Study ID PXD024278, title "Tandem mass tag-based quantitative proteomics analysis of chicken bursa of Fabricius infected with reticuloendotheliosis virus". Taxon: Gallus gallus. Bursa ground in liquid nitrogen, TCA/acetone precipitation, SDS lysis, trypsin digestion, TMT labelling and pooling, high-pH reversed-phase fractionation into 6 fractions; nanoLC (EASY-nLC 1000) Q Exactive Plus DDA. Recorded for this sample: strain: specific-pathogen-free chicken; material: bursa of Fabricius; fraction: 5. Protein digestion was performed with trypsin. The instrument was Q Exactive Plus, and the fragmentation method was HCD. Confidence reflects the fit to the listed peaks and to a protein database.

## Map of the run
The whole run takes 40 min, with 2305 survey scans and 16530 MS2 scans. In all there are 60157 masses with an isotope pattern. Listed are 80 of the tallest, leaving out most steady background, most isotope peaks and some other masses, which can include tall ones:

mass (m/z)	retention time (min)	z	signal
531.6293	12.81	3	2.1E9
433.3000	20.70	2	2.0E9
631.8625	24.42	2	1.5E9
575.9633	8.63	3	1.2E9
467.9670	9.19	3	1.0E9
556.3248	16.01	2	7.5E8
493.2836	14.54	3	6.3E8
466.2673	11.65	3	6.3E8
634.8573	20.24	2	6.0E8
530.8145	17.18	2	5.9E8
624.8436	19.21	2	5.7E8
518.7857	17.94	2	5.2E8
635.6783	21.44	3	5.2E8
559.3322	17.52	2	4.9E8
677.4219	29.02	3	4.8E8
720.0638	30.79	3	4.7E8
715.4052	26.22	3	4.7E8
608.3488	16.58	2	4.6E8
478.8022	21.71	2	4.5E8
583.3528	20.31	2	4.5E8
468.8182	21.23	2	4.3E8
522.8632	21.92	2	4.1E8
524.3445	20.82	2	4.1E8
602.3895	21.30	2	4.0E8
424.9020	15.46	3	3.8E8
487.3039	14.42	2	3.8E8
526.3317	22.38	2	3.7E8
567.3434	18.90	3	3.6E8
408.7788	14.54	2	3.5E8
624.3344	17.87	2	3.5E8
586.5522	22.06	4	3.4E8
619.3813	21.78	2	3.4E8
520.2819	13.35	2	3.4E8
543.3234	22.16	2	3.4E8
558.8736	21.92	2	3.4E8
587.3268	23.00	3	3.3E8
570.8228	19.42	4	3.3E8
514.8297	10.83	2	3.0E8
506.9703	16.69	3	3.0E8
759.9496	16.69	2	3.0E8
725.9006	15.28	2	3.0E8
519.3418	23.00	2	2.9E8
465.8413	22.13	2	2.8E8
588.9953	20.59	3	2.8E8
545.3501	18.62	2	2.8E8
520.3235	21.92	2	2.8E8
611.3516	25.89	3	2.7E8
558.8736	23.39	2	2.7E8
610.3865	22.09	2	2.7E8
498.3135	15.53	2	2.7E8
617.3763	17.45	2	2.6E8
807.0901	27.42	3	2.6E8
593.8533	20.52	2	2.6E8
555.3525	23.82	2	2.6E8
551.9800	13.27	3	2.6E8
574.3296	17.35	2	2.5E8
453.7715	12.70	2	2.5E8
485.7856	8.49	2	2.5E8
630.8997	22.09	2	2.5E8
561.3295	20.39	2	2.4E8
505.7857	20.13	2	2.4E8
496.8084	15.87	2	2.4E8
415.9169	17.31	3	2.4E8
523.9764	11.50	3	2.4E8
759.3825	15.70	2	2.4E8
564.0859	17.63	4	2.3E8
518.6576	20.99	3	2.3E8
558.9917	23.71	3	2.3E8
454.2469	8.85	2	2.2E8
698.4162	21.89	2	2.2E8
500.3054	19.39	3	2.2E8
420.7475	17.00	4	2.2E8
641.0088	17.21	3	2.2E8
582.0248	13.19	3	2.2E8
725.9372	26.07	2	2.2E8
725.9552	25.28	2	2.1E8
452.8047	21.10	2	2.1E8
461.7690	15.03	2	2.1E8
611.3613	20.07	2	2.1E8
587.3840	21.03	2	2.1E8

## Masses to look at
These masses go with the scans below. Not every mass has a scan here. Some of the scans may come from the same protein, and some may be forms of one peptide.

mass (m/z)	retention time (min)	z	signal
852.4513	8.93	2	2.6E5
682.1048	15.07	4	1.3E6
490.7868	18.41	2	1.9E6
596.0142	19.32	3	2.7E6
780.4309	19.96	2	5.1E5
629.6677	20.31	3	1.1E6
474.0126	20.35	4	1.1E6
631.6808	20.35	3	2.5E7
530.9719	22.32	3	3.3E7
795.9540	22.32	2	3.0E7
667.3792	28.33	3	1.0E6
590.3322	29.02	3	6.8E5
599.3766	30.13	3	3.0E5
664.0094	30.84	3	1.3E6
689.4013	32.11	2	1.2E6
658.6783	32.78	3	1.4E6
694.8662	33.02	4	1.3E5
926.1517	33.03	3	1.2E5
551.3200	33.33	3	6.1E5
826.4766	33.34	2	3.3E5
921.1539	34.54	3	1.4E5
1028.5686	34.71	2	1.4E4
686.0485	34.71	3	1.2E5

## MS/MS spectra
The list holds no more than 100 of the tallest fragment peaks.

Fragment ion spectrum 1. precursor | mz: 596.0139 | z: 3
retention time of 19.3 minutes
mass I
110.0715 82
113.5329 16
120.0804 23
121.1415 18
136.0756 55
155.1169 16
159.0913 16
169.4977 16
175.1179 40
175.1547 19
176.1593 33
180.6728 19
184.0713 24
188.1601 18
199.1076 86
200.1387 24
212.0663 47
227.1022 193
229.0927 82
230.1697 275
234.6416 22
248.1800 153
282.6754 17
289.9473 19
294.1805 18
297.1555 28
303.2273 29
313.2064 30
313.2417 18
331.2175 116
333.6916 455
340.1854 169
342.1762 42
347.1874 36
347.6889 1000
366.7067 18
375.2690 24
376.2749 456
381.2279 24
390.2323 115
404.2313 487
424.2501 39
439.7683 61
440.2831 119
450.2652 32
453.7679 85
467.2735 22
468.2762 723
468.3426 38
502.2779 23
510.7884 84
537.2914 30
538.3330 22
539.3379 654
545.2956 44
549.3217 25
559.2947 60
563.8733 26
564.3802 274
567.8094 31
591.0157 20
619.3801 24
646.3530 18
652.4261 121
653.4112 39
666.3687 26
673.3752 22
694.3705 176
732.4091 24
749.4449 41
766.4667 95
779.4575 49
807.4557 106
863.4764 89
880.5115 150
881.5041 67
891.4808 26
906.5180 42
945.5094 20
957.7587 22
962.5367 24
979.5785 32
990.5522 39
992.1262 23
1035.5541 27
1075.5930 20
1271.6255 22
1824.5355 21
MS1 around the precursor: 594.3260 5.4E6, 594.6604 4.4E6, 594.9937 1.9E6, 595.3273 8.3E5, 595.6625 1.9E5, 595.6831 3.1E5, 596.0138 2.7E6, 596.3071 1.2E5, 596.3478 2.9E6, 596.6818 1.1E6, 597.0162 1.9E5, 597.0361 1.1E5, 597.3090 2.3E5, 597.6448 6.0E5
Marked peaks:
| m/z | ion |
|---|---|
| 376.2749 | y1 |
| 539.3379 | y2 |
| 652.4261 | y3 |
| 766.4667 | y4 |
| 880.5115 | y5 |
| 979.5785 | y6 |
| 331.2175 | b1 |
| 468.2762 | b2 |
| 234.6416 | b2++ |
| 694.3705 | b4 |
| 347.6889 | b4++ |
| 807.4557 | b5 |
| 404.2313 | b5++ |
| 906.5180 | b6 |
| 453.7679 | b6++ |
| 510.7884 | b7++ |
| 567.8094 | b8++ |
| 749.4449 | y4-NH3 |
| 863.4764 | y5-NH3 |
| 450.2652 | b2-H2O |
| 502.2779 | b7-NH3++ |
| 559.2947 | b8-NH3++ |
| 440.2831 | a2 |
| 779.4575 | a5 |
| 199.1076 | internal PE-CO |
| 227.1022 | internal PE |
| 229.0927 | internal NN |
| 340.1854 | internal PEL |
| 342.1762 | internal NNL |
| 110.0715 | H immonium |
| 136.0756 | Y immonium |
| 230.1697 | cleaved tag |
First choice: [TMT6plex]-THPELVNNLYK[TMT6plex] (very high)

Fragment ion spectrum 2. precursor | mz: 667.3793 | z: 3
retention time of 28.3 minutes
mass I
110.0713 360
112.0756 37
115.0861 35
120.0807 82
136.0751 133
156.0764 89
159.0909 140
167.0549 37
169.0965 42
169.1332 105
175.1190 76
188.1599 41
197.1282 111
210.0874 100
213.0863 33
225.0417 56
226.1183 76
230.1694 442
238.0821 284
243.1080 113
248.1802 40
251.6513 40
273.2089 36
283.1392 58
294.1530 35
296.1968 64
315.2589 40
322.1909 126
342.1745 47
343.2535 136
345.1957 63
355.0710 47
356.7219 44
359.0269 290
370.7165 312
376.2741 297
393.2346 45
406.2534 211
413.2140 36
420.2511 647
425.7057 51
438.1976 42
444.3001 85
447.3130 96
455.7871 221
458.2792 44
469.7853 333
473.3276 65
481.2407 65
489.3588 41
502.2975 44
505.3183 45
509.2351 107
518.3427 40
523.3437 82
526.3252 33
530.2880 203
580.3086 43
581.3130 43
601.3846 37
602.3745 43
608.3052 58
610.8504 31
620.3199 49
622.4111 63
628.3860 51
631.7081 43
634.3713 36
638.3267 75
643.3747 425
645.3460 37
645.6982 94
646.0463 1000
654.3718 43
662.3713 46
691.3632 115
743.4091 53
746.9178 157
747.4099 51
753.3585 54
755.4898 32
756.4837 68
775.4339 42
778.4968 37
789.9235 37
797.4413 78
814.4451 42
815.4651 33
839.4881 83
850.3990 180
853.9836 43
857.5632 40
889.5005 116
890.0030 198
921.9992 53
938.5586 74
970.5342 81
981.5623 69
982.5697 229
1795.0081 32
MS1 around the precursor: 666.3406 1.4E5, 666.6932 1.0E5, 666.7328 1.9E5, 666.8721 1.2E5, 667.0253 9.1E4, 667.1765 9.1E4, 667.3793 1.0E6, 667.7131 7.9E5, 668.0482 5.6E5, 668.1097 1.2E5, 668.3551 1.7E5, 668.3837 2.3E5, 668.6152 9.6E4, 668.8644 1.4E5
Marked peaks:
| m/z | ion |
|---|---|
| 156.0764 | y1 |
| 243.1080 | y2 |
| 342.1745 | y3 |
| 413.2140 | y4 |
| 581.3130 | y6 |
| 638.3267 | y7 |
| 753.3585 | y8 |
| 850.3990 | y9 |
| 425.7057 | y9++ |
| 393.2346 | b1 |
| 530.2880 | b2 |
| 643.3747 | b3 |
| 322.1909 | b3++ |
| 370.7165 | b4++ |
| 839.4881 | b5 |
| 420.2511 | b5++ |
| 938.5586 | b6 |
| 469.7853 | b6++ |
| 526.3252 | b7++ |
| 620.3199 | y7-H2O |
| 502.2975 | a2 |
| 226.1183 | internal GPA |
| 296.1968 | internal PVV |
| 438.1976 | internal PDGPA |
| 509.2351 | internal PDGPAA |
| 110.0713 | H immonium |
| 136.0751 | Y immonium |
| 230.1694 | cleaved tag |
First choice: [TMT6plex]-YHLPVVIVPDGPAAVSH (very high)

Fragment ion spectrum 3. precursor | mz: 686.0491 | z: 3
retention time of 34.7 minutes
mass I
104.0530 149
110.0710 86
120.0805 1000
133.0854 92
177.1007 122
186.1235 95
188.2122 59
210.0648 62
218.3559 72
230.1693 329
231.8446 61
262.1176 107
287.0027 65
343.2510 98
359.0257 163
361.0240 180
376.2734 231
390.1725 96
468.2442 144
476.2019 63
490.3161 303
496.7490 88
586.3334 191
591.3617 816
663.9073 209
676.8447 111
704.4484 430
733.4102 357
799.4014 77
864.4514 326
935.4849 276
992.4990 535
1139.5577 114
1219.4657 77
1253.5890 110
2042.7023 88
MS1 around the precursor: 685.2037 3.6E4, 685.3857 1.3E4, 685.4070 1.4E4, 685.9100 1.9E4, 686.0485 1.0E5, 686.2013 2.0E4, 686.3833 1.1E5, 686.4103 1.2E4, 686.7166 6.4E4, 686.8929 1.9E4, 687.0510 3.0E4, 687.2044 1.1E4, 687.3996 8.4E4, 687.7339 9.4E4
Marked peaks:
| m/z | ion |
|---|---|
| 376.2734 | y1 |
| 490.3161 | y2 |
| 591.3617 | y3 |
| 704.4484 | y4 |
| 343.2510 | b1 |
| 586.3334 | b3 |
| 733.4102 | b4 |
| 864.4514 | b5 |
| 935.4849 | b6 |
| 992.4990 | b7 |
| 1139.5577 | b8 |
| 1253.5890 | b9 |
| 262.1176 | internal FN |
| 390.1725 | internal AGFN |
| 104.0530 | M immonium |
| 120.0805 | F immonium |
| 230.1693 | cleaved tag |
First choice: [TMT6plex]-LNEFMAGFNVITNK[TMT6plex] (very high)

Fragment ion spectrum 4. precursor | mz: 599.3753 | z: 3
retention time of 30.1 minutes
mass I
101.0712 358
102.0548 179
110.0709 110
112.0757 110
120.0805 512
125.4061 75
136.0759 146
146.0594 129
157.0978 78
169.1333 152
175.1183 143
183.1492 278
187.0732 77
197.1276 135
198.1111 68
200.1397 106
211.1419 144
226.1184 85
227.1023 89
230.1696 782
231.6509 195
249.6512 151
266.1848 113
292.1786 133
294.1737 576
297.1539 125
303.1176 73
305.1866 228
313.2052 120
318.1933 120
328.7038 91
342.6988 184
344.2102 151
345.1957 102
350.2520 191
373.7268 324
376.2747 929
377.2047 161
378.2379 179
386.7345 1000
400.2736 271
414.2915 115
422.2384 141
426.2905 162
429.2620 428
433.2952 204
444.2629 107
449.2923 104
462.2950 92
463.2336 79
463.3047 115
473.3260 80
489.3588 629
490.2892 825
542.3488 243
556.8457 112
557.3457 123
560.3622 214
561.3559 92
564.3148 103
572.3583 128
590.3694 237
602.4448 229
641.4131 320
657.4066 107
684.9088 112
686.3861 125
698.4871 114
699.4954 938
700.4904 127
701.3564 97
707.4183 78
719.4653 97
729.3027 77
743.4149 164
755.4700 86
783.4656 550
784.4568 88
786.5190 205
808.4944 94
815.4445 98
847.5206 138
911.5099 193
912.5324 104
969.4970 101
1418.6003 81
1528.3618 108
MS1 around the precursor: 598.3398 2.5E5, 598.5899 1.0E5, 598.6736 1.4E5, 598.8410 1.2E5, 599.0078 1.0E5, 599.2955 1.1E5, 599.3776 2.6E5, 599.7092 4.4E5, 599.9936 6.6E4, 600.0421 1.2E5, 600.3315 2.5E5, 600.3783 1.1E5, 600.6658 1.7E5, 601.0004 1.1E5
Marked peaks:
| m/z | ion |
|---|---|
| 376.2747 | y1 |
| 489.3588 | y2 |
| 602.4448 | y3 |
| 699.4954 | y4 |
| 350.2520 | y4++ |
| 786.5190 | y5 |
| 377.2047 | b1 |
| 490.2892 | b2 |
| 783.4656 | b5 |
| 426.2905 | b2-CH4SO |
| 719.4653 | b5-CH4SO |
| 847.5206 | b6-CH4SO |
| 462.2950 | a2 |
| 755.4700 | a5 |
| 422.2384 | internal PPVQ |
| 101.0712 | Q immonium |
| 230.1696 | cleaved tag |
First choice: [TMT6plex]-M[Oxidation]IPPVQVSPLIK[TMT6plex] (very high)

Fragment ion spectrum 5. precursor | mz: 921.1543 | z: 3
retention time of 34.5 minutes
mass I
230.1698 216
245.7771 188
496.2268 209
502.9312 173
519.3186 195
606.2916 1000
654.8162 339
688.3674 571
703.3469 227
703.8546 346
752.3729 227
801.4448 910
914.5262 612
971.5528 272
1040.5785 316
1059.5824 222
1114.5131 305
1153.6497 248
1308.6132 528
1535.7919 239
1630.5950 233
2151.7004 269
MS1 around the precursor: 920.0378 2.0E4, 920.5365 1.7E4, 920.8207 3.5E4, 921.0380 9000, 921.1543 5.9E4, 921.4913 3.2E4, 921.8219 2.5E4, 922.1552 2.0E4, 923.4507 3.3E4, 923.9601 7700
Marked peaks:
| m/z | ion |
|---|---|
| 1114.5131 | y11 |
| 606.2916 | y12++ |
| 1308.6132 | y13 |
| 654.8162 | y13++ |
| 703.3469 | y14++ |
| 688.3674 | b4 |
| 801.4448 | b5 |
| 914.5262 | b6 |
| 971.5528 | b7 |
| 1040.5785 | b8-H2O |
| 1153.6497 | b9-H2O |
| 230.1698 | cleaved tag |
| 703.8546 | y14++ M+1 |
First choice: [TMT6plex]-SLEEILGSISPPPPPAMTNEAGAPR isolated at M+1 (high)

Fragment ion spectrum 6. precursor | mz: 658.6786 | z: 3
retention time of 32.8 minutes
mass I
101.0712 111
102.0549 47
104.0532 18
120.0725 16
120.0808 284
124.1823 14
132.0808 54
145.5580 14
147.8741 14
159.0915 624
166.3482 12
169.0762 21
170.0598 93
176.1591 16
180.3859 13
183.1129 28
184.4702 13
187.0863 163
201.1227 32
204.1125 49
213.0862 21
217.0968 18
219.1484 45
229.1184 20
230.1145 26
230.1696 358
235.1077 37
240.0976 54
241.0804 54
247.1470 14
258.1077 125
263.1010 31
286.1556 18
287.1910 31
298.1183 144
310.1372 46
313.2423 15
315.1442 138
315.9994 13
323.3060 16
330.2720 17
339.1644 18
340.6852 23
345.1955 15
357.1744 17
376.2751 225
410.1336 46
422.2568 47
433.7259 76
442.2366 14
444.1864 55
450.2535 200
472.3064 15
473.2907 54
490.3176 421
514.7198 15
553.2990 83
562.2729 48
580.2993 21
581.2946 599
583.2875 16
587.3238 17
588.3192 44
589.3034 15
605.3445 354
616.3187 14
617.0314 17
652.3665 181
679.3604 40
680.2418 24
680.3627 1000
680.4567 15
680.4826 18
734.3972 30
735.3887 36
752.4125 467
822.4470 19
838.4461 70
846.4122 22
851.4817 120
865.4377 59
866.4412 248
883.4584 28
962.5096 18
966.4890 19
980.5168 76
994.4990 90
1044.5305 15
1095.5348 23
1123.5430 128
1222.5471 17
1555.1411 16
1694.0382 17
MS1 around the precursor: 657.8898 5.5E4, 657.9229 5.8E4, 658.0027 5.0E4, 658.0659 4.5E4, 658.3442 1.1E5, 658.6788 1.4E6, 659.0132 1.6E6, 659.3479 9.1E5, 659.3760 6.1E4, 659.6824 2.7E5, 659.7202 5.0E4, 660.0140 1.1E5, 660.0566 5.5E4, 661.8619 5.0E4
Marked peaks:
| m/z | ion |
|---|---|
| 376.2751 | y1 |
| 490.3176 | y2 |
| 605.3445 | y3 |
| 752.4125 | y4 |
| 851.4817 | y5 |
| 980.5168 | y6 |
| 287.1910 | b1 |
| 450.2535 | b2 |
| 581.2946 | b3 |
| 680.3627 | b4 |
| 866.4412 | b5 |
| 994.4990 | b6 |
| 1123.5430 | b7 |
| 472.3064 | y2-H2O |
| 473.2907 | y2-NH3 |
| 588.3192 | y3-NH3 |
| 734.3972 | y4-H2O |
| 735.3887 | y4-NH3 |
| 962.5096 | y6-H2O |
| 422.2568 | a2 |
| 553.2990 | a3 |
| 652.3665 | a4 |
| 838.4461 | a5 |
| 201.1227 | internal EV-CO |
| 229.1184 | internal EV |
| 230.1145 | internal QE-CO |
| 235.1077 | internal FD-CO |
| 240.0976 | internal QE-H2O |
| 258.1077 | internal QE |
| 263.1010 | internal FD |
| 286.1556 | internal VW |
| 315.1442 | internal WQ |
| 339.1644 | internal QEV-H2O |
| 357.1744 | internal QEV |
| 444.1864 | internal WQE |
| 101.0712 | Q immonium |
| 102.0549 | E immonium |
| 104.0532 | M immonium |
| 120.0808 | F immonium |
| 159.0915 | W immonium |
| 230.1696 | cleaved tag |
First choice: [TMT6plex]-GYMVWQEVFDNK[TMT6plex] (very high)

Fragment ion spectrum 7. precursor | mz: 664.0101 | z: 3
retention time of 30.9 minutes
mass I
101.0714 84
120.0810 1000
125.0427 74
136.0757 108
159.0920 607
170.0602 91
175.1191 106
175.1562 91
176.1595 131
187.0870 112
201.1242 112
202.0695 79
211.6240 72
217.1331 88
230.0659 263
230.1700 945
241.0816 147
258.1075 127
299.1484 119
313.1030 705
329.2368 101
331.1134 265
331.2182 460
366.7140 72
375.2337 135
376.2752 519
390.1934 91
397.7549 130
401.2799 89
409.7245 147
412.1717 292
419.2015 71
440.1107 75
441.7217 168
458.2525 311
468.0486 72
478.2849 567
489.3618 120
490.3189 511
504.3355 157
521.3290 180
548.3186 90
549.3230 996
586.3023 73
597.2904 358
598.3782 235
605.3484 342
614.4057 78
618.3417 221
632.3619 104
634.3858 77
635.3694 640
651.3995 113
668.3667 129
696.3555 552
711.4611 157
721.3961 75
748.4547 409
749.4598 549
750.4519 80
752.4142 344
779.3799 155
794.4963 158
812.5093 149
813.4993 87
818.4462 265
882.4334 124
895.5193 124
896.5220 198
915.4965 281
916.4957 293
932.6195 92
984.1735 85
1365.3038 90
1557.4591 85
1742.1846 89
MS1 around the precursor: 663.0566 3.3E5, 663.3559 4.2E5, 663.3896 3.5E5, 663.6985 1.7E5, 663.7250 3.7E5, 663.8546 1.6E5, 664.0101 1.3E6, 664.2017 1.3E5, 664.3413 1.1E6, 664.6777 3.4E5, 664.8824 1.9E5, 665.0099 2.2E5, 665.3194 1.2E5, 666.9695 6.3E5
Relative to scan 6, this peptide measures about 15.99 Da heavier. Recurring here: that scan's y1, y2, y3 and y4. Moved by the same mass: that scan's b3 to 597.2904, b4 to 696.3555, b5 to 882.4334.
Marked peaks:
| m/z | ion |
|---|---|
| 376.2752 | y1 |
| 490.3189 | y2 |
| 605.3484 | y3 |
| 752.4142 | y4 |
| 597.2904 | b3 |
| 696.3555 | b4 |
| 882.4334 | b5 |
| 632.3619 | b4-CH4SO |
| 668.3667 | a4 |
| 101.0714 | Q immonium |
| 120.0810 | F immonium |
| 136.0757 | Y immonium |
| 159.0920 | W immonium |
| 230.1700 | cleaved tag |
First choice: [TMT6plex]-GYM[Oxidation]VWQEVFDNK[TMT6plex] (very high)

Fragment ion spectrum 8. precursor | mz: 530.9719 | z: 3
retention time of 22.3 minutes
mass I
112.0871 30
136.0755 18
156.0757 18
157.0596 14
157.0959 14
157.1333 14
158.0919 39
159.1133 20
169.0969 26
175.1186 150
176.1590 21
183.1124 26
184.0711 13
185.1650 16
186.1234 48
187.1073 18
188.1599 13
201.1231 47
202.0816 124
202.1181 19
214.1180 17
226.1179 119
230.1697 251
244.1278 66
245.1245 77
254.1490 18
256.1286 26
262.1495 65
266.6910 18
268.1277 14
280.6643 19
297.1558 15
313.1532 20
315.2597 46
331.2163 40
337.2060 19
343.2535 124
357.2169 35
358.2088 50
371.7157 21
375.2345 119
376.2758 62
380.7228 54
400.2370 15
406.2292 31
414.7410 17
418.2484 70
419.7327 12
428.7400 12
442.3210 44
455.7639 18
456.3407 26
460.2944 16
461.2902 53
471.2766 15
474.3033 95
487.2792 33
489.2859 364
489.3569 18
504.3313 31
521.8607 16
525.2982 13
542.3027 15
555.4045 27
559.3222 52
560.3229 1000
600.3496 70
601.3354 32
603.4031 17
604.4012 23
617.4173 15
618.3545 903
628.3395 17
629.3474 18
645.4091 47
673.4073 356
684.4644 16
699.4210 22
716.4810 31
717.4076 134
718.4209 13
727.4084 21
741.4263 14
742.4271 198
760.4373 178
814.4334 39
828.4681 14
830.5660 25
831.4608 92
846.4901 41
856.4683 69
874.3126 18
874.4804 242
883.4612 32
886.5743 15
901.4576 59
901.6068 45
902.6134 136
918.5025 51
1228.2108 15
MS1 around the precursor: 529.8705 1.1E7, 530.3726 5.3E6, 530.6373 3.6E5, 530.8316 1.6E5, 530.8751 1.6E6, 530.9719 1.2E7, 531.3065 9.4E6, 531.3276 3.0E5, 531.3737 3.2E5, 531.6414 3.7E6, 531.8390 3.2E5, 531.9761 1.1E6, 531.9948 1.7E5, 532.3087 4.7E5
Marked peaks:
| m/z | ion |
|---|---|
| 175.1186 | y1 |
| 262.1495 | y2 |
| 375.2345 | y3 |
| 474.3033 | y4 |
| 618.3545 | y6 |
| 831.4608 | y8 |
| 918.5025 | y9 |
| 331.2163 | b1 |
| 418.2484 | b2 |
| 489.2859 | b3 |
| 560.3229 | b4 |
| 673.4073 | b5 |
| 760.4373 | b6 |
| 874.4804 | b7 |
| 158.0919 | y1-NH3 |
| 245.1245 | y2-NH3 |
| 358.2088 | y3-NH3 |
| 600.3496 | y6-H2O |
| 814.4334 | y8-NH3 |
| 400.2370 | b2-H2O |
| 471.2766 | b3-H2O |
| 742.4271 | b6-H2O |
| 856.4683 | b7-H2O |
| 461.2902 | a3 |
| 645.4091 | a5 |
| 846.4901 | a7 |
| 525.2982 | p-NH3+++ |
| 157.0959 | internal VG |
| 159.1133 | internal SV-CO |
| 169.0969 | internal SV-H2O |
| 183.1124 | internal LS-H2O |
| 184.0711 | internal SN-H2O |
| 186.1234 | internal NV-CO |
| 187.1073 | internal SV |
| 201.1231 | internal LS |
| 202.0816 | internal SN |
| 214.1180 | internal NV |
| 226.1179 | internal VGS-H2O |
| 244.1278 | internal VGS |
| 112.0871 | R-NH3 immonium |
| 230.1697 | cleaved tag |
First choice: [TMT6plex]-TSAALSNVGSVISR (very high)

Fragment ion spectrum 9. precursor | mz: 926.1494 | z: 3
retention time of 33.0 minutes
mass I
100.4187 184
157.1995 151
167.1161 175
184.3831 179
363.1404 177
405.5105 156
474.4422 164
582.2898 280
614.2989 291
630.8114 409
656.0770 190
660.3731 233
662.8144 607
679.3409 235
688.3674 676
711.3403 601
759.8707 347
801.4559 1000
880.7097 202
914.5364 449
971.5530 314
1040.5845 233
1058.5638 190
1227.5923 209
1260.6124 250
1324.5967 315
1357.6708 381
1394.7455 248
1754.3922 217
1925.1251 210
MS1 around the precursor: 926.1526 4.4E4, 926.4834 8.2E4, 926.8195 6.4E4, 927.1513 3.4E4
Marked peaks:
| m/z | ion |
|---|---|
| 1227.5923 | y12 |
| 614.2989 | y12++ |
| 662.8144 | y13++ |
| 711.3403 | y14++ |
| 759.8707 | y15++ |
| 688.3674 | b4 |
| 801.4559 | b5 |
| 914.5364 | b6 |
| 971.5530 | b7 |
| 582.2898 | y6-H2O |
| 679.3409 | y14-CH4SO++ |
| 1040.5845 | b8-H2O |
| 660.3731 | a4 |
First choice: [TMT6plex]-SLEEILGSISPPPPPAM[Oxidation]TNEAGAPR (high)

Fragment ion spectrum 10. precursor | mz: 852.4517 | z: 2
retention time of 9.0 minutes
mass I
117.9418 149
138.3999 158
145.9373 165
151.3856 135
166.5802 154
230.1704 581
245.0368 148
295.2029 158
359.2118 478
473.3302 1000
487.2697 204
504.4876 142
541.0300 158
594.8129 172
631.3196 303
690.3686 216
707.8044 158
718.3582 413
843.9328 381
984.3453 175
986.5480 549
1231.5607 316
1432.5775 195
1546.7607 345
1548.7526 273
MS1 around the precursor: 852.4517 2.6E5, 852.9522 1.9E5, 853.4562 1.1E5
Marked peaks:
| m/z | ion |
|---|---|
| 473.3302 | y2 |
| 986.5480 | y8 |
| 359.2118 | b1 |
| 487.2697 | b2 |
| 631.3196 | b4 |
| 718.3582 | b5 |
| 1231.5607 | b11 |
| 843.9328 | p-NH3++ |
| 230.1704 | cleaved tag |
First choice: [TMT6plex]-EQGSSPGGSSQPK[TMT6plex] (high)

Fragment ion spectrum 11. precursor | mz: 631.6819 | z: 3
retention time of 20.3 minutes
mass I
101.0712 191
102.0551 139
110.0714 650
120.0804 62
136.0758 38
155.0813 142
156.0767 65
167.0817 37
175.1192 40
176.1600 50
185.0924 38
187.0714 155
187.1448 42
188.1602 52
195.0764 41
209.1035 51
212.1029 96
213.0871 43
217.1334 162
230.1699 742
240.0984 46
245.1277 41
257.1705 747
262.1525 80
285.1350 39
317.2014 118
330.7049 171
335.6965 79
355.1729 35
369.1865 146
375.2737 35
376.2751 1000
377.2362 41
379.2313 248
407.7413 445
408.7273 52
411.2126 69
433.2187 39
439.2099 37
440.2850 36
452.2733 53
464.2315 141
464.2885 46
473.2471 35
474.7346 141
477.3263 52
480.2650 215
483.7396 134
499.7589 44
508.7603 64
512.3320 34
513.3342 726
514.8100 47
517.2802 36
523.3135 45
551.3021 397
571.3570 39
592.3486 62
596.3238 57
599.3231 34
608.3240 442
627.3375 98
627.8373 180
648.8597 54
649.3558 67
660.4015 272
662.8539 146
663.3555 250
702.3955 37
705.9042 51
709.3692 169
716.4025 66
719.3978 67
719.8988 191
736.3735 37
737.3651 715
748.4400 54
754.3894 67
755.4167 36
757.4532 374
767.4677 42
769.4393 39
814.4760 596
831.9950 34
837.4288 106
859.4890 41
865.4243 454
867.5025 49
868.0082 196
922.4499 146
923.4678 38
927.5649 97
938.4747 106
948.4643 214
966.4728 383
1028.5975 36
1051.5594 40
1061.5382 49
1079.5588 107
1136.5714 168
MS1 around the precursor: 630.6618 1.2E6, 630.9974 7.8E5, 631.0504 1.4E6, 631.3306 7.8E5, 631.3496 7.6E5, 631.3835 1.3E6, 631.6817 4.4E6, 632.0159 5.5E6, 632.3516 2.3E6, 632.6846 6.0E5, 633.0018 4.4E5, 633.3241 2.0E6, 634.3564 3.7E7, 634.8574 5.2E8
Marked peaks:
| m/z | ion |
|---|---|
| 376.2751 | y1 |
| 513.3342 | y2 |
| 257.1705 | y2++ |
| 660.4015 | y3 |
| 330.7049 | y3++ |
| 757.4532 | y4 |
| 379.2313 | y4++ |
| 814.4760 | y5 |
| 407.7413 | y5++ |
| 927.5649 | y6 |
| 464.2885 | y6++ |
| 514.8100 | y7++ |
| 317.2014 | b1 |
| 480.2650 | b2 |
| 551.3021 | b3 |
| 608.3240 | b4 |
| 737.3651 | b5 |
| 865.4243 | b6 |
| 966.4728 | b7 |
| 1079.5588 | b8 |
| 1136.5714 | b9 |
| 663.3555 | y10-NH3++ |
| 948.4643 | b7-H2O |
| 1061.5382 | b8-H2O |
| 452.2733 | a2 |
| 709.3692 | a5 |
| 837.4288 | a6 |
| 938.4747 | a7 |
| 1051.5594 | a8 |
| 155.0813 | internal GP |
| 187.0714 | internal GE |
| 217.1334 | internal PF-CO |
| 245.1277 | internal PF |
| 285.1350 | internal FH |
| 439.2099 | internal GPFH |
| 101.0712 | Q immonium |
| 102.0551 | E immonium |
| 110.0714 | H immonium |
| 120.0804 | F immonium |
| 136.0758 | Y immonium |
| 230.1699 | cleaved tag |
First choice: [TMT6plex]-SYAGEQTLGPFHK[TMT6plex] (very high)

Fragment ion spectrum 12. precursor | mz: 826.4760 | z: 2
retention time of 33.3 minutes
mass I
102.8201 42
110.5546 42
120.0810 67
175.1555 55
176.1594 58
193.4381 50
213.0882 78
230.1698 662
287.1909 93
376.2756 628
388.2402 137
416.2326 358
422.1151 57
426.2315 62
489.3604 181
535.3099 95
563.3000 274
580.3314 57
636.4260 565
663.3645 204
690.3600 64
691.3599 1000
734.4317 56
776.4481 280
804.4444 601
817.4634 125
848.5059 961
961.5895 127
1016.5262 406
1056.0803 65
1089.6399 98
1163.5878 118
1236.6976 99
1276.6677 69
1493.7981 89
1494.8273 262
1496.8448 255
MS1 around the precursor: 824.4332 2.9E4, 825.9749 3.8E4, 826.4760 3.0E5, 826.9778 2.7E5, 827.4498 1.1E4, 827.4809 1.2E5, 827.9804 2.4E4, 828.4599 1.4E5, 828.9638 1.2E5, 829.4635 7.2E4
Marked peaks:
| m/z | ion |
|---|---|
| 376.2756 | y1 |
| 489.3604 | y2 |
| 636.4260 | y3 |
| 848.5059 | y5 |
| 961.5895 | y6 |
| 1089.6399 | y7 |
| 287.1909 | b1 |
| 416.2326 | b2 |
| 563.3000 | b3 |
| 691.3599 | b4 |
| 804.4444 | b5 |
| 1016.5262 | b7 |
| 1163.5878 | b8 |
| 1276.6677 | b9 |
| 734.4317 | y4-NH3 |
| 388.2402 | a2 |
| 535.3099 | a3 |
| 663.3645 | a4 |
| 776.4481 | a5 |
| 817.4634 | p-H2O++ |
| 213.0882 | internal PD |
| 120.0810 | F immonium |
| 230.1698 | cleaved tag |
First choice: [TMT6plex]-GEFQLPDFLK[TMT6plex] (very high)

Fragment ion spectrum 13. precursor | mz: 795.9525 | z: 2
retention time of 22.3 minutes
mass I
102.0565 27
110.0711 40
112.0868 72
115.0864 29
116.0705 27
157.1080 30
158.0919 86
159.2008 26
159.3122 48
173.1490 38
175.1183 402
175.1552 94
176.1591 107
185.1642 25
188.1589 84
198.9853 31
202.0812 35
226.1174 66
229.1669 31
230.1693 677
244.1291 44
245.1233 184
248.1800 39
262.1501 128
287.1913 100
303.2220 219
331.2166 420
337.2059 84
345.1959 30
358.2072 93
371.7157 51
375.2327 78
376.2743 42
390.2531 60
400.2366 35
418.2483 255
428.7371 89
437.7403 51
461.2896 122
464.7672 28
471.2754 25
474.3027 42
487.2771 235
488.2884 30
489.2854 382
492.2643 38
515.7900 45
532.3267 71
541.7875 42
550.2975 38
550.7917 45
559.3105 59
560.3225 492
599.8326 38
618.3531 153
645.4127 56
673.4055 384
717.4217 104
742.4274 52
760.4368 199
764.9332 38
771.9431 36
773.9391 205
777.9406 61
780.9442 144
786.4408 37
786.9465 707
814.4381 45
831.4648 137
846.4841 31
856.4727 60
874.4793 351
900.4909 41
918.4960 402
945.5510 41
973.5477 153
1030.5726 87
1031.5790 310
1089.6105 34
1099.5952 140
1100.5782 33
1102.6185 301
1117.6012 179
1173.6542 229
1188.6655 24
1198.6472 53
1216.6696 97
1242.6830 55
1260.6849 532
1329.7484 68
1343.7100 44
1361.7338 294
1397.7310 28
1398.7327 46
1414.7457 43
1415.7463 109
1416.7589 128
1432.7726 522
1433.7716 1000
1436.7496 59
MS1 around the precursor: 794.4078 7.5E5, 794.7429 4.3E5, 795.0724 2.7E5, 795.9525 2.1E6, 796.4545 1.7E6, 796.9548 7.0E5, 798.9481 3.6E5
The same neutral mass as scan 8, at another charge and at about the same time. Recurring here: that scan's b7, y1, y2, y3, y4, y6, y8 and y9.
Marked peaks:
| m/z | ion |
|---|---|
| 175.1183 | y1 |
| 262.1501 | y2 |
| 375.2327 | y3 |
| 474.3027 | y4 |
| 618.3531 | y6 |
| 717.4217 | y7 |
| 831.4648 | y8 |
| 918.4960 | y9 |
| 1031.5790 | y10 |
| 1102.6185 | y11 |
| 1173.6542 | y12 |
| 1260.6849 | y13 |
| 331.2166 | b1 |
| 418.2483 | b2 |
| 489.2854 | b3 |
| 560.3225 | b4 |
| 673.4055 | b5 |
| 760.4368 | b6 |
| 874.4793 | b7 |
| 973.5477 | b8 |
| 1030.5726 | b9 |
| 1117.6012 | b10 |
| 1216.6696 | b11 |
| 1329.7484 | b12 |
| 157.1080 | y1-H2O |
| 158.0919 | y1-NH3 |
| 245.1233 | y2-NH3 |
| 358.2072 | y3-NH3 |
| 814.4381 | y8-NH3 |
| 900.4909 | y9-H2O |
| 1242.6830 | y13-H2O |
| 400.2366 | b2-H2O |
| 471.2754 | b3-H2O |
| 742.4274 | b6-H2O |
| 856.4727 | b7-H2O |
| 1099.5952 | b10-H2O |
| 1100.5782 | b10-NH3 |
| 1198.6472 | b11-H2O |
| 303.2220 | a1 |
| 390.2531 | a2 |
| 461.2896 | a3 |
| 532.3267 | a4 |
| 645.4127 | a5 |
| 846.4841 | a7 |
| 945.5510 | a8 |
| 1089.6105 | a10 |
| 786.9465 | p-H2O++ |
| 202.0812 | internal SN |
| 226.1174 | internal VGS-H2O |
| 244.1291 | internal VGS |
| 112.0868 | R-NH3 immonium |
| 230.1693 | cleaved tag |
First choice: [TMT6plex]-TSAALSNVGSVISR (very high)

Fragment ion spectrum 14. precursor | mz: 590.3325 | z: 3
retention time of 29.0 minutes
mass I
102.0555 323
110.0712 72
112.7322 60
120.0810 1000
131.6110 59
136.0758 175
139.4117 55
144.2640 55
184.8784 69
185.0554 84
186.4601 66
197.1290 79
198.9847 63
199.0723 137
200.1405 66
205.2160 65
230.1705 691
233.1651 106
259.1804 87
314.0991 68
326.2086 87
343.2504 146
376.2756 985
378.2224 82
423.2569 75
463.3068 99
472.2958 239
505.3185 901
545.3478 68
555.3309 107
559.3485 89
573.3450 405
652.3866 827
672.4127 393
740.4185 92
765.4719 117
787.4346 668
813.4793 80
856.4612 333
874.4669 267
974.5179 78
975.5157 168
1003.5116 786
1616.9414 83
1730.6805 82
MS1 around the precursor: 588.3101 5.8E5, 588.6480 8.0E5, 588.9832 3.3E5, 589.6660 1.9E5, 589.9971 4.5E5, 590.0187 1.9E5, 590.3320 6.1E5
Marked peaks:
| m/z | ion |
|---|---|
| 376.2756 | y1 |
| 505.3185 | y2 |
| 652.3866 | y3 |
| 765.4719 | y4 |
| 343.2504 | b1 |
| 472.2958 | b2 |
| 573.3450 | b3 |
| 672.4127 | b4 |
| 787.4346 | b5 |
| 874.4669 | b6 |
| 1003.5116 | b7 |
| 555.3309 | b3-H2O |
| 856.4612 | b6-H2O |
| 545.3478 | a3 |
| 975.5157 | a7 |
| 102.0555 | E immonium |
| 120.0810 | F immonium |
| 230.1705 | cleaved tag |
First choice: [TMT6plex]-LETVDSELFEK[TMT6plex] isolated at M+1 (very high)

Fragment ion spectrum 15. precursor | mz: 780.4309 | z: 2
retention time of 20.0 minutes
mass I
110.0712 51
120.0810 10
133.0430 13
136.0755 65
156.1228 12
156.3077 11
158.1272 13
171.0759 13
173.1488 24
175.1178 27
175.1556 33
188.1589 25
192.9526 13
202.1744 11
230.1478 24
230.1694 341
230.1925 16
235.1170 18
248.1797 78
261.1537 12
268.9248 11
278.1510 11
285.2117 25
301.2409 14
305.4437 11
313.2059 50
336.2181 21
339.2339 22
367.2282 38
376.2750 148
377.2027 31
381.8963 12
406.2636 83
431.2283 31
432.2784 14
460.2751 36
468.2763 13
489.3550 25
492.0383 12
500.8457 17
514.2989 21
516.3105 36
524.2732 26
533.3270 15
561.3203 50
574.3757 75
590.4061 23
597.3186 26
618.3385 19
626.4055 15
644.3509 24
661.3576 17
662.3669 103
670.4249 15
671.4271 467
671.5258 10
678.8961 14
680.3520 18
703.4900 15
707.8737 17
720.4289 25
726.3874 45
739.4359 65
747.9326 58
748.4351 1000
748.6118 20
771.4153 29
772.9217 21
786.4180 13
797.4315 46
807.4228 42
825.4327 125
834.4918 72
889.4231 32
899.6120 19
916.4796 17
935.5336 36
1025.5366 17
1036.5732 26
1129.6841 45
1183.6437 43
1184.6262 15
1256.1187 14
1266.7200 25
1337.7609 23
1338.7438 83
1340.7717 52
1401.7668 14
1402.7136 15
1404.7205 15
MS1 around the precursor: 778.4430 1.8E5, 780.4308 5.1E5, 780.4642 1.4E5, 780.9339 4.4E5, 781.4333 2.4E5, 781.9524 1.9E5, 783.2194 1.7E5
Marked peaks:
| m/z | ion |
|---|---|
| 376.2750 | y1 |
| 574.3757 | y3 |
| 671.4271 | y4 |
| 336.2181 | y4++ |
| 834.4918 | y5 |
| 935.5336 | y6 |
| 468.2763 | y6++ |
| 1036.5732 | y7 |
| 1183.6437 | y8 |
| 377.2027 | b1 |
| 524.2732 | b2 |
| 889.4231 | b5 |
| 460.2751 | b2-CH4SO |
| 561.3203 | b3-CH4SO |
| 662.3669 | b4-CH4SO |
| 825.4327 | b5-CH4SO |
| 597.3186 | a3 |
| 748.4351 | p-CH4SO++ |
| 771.4153 | p-H2O++ |
| 120.0810 | F immonium |
| 136.0755 | Y immonium |
| 230.1694 | cleaved tag |
First choice: [TMT6plex]-M[Oxidation]FTTYPPTK[TMT6plex] (very high)

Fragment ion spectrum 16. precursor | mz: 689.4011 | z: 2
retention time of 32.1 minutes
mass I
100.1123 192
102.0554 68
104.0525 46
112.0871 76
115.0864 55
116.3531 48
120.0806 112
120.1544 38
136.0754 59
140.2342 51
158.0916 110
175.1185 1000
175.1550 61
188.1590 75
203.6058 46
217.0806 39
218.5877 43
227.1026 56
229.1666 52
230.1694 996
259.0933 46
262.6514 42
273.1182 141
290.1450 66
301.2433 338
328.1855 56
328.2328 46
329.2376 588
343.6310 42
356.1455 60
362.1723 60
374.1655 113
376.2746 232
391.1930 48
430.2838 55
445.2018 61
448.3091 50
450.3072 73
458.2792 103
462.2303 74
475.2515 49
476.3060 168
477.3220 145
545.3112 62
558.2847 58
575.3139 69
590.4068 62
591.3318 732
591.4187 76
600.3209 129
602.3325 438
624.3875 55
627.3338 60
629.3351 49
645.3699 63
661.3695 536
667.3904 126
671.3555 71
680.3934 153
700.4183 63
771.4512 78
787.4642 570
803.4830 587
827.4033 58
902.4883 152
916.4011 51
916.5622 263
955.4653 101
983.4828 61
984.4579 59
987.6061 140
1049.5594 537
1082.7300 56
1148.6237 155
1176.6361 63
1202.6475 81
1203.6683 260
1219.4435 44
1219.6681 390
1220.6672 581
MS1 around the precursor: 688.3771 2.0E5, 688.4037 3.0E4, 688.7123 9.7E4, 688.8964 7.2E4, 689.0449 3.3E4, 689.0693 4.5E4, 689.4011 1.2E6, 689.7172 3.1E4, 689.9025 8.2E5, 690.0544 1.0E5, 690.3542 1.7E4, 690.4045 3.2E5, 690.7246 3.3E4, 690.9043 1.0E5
Marked peaks:
| m/z | ion |
|---|---|
| 175.1185 | y1 |
| 290.1450 | y2 |
| 391.1930 | y3 |
| 462.2303 | y4 |
| 575.3139 | y5 |
| 787.4642 | y7 |
| 902.4883 | y8 |
| 1049.5594 | y9 |
| 329.2376 | b1 |
| 476.3060 | b2 |
| 591.3318 | b3 |
| 803.4830 | b5 |
| 916.5622 | b6 |
| 987.6061 | b7 |
| 1203.6683 | b9 |
| 158.0916 | y1-NH3 |
| 273.1182 | y2-NH3 |
| 374.1655 | y3-NH3 |
| 445.2018 | y4-NH3 |
| 558.2847 | y5-NH3 |
| 301.2433 | a1 |
| 448.3091 | a2 |
| 680.3934 | p-H2O++ |
| 217.0806 | internal TD |
| 328.1855 | internal DVL |
| 362.1723 | internal FDV |
| 475.2515 | internal FDVL |
| 112.0871 | R-NH3 immonium |
| 120.0806 | F immonium |
| 230.1694 | cleaved tag |
First choice: [TMT6plex]-VFDVLLATDR (very high)

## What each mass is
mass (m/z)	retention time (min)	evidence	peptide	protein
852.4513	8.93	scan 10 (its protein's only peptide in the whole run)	[TMT6plex]-EQGSSPGGSSQPK[TMT6plex]	IGF2BP2 (rests on one peptide)
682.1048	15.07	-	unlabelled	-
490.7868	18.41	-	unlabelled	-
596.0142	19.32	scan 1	[TMT6plex]-THPELVNNLYK[TMT6plex]	PCMT1L
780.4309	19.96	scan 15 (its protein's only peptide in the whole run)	[TMT6plex]-M[Oxidation]FTTYPPTK[TMT6plex]	HBAA (or a close relative) (rests on one peptide)
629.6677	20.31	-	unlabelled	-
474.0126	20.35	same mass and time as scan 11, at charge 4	[TMT6plex]-SYAGEQTLGPFHK[TMT6plex]	SMC4
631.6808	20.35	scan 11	[TMT6plex]-SYAGEQTLGPFHK[TMT6plex]	SMC4
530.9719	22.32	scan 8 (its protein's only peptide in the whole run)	[TMT6plex]-TSAALSNVGSVISR	TPD52L2 (rests on one peptide)
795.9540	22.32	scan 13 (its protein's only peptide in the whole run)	[TMT6plex]-TSAALSNVGSVISR	TPD52L2 (rests on one peptide)
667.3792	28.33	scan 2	[TMT6plex]-YHLPVVIVPDGPAAVSH	Dolichyl-diphosphooligosaccharide--protein glycosyltransferase subunit 2 (Q5ZM80)
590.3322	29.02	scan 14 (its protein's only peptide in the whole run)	[TMT6plex]-LETVDSELFEK[TMT6plex] isolated at M+1	MAP1A (rests on one peptide)
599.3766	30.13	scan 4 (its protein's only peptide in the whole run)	[TMT6plex]-M[Oxidation]IPPVQVSPLIK[TMT6plex]	ATP5I (rests on one peptide)
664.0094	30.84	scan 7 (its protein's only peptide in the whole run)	[TMT6plex]-GYM[Oxidation]VWQEVFDNK[TMT6plex]	HEXB (rests on one peptide)
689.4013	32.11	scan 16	[TMT6plex]-VFDVLLATDR	PCMT1L
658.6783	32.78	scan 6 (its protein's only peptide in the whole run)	[TMT6plex]-GYMVWQEVFDNK[TMT6plex]	HEXB (rests on one peptide)
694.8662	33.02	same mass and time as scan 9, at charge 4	[TMT6plex]-SLEEILGSISPPPPPAM[Oxidation]TNEAGAPR	SMC4
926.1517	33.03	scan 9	[TMT6plex]-SLEEILGSISPPPPPAM[Oxidation]TNEAGAPR	SMC4
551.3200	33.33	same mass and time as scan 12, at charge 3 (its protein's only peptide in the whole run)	[TMT6plex]-GEFQLPDFLK[TMT6plex]	TPST1 (rests on one peptide)
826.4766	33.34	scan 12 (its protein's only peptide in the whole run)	[TMT6plex]-GEFQLPDFLK[TMT6plex]	TPST1 (rests on one peptide)
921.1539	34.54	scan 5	[TMT6plex]-SLEEILGSISPPPPPAMTNEAGAPR isolated at M+1	SMC4
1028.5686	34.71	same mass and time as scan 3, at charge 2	[TMT6plex]-LNEFMAGFNVITNK[TMT6plex]	SMC4
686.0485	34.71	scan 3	[TMT6plex]-LNEFMAGFNVITNK[TMT6plex]	SMC4

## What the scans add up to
- Scans 1 and 16: 2 peptides of Protein-L-isoaspartate O-methyltransferase (PCMT1L, A0A1D5PIN1). These scans cover residues 29-39 and 48-57 of its 248 residues.
- Scans 3, 5, 9 and 11: 3 peptides of Structural maintenance of chromosomes protein (SMC4, Q8AWB9). These scans cover residues 28-52, 65-77 and 1103-1116 of its 1274 residues.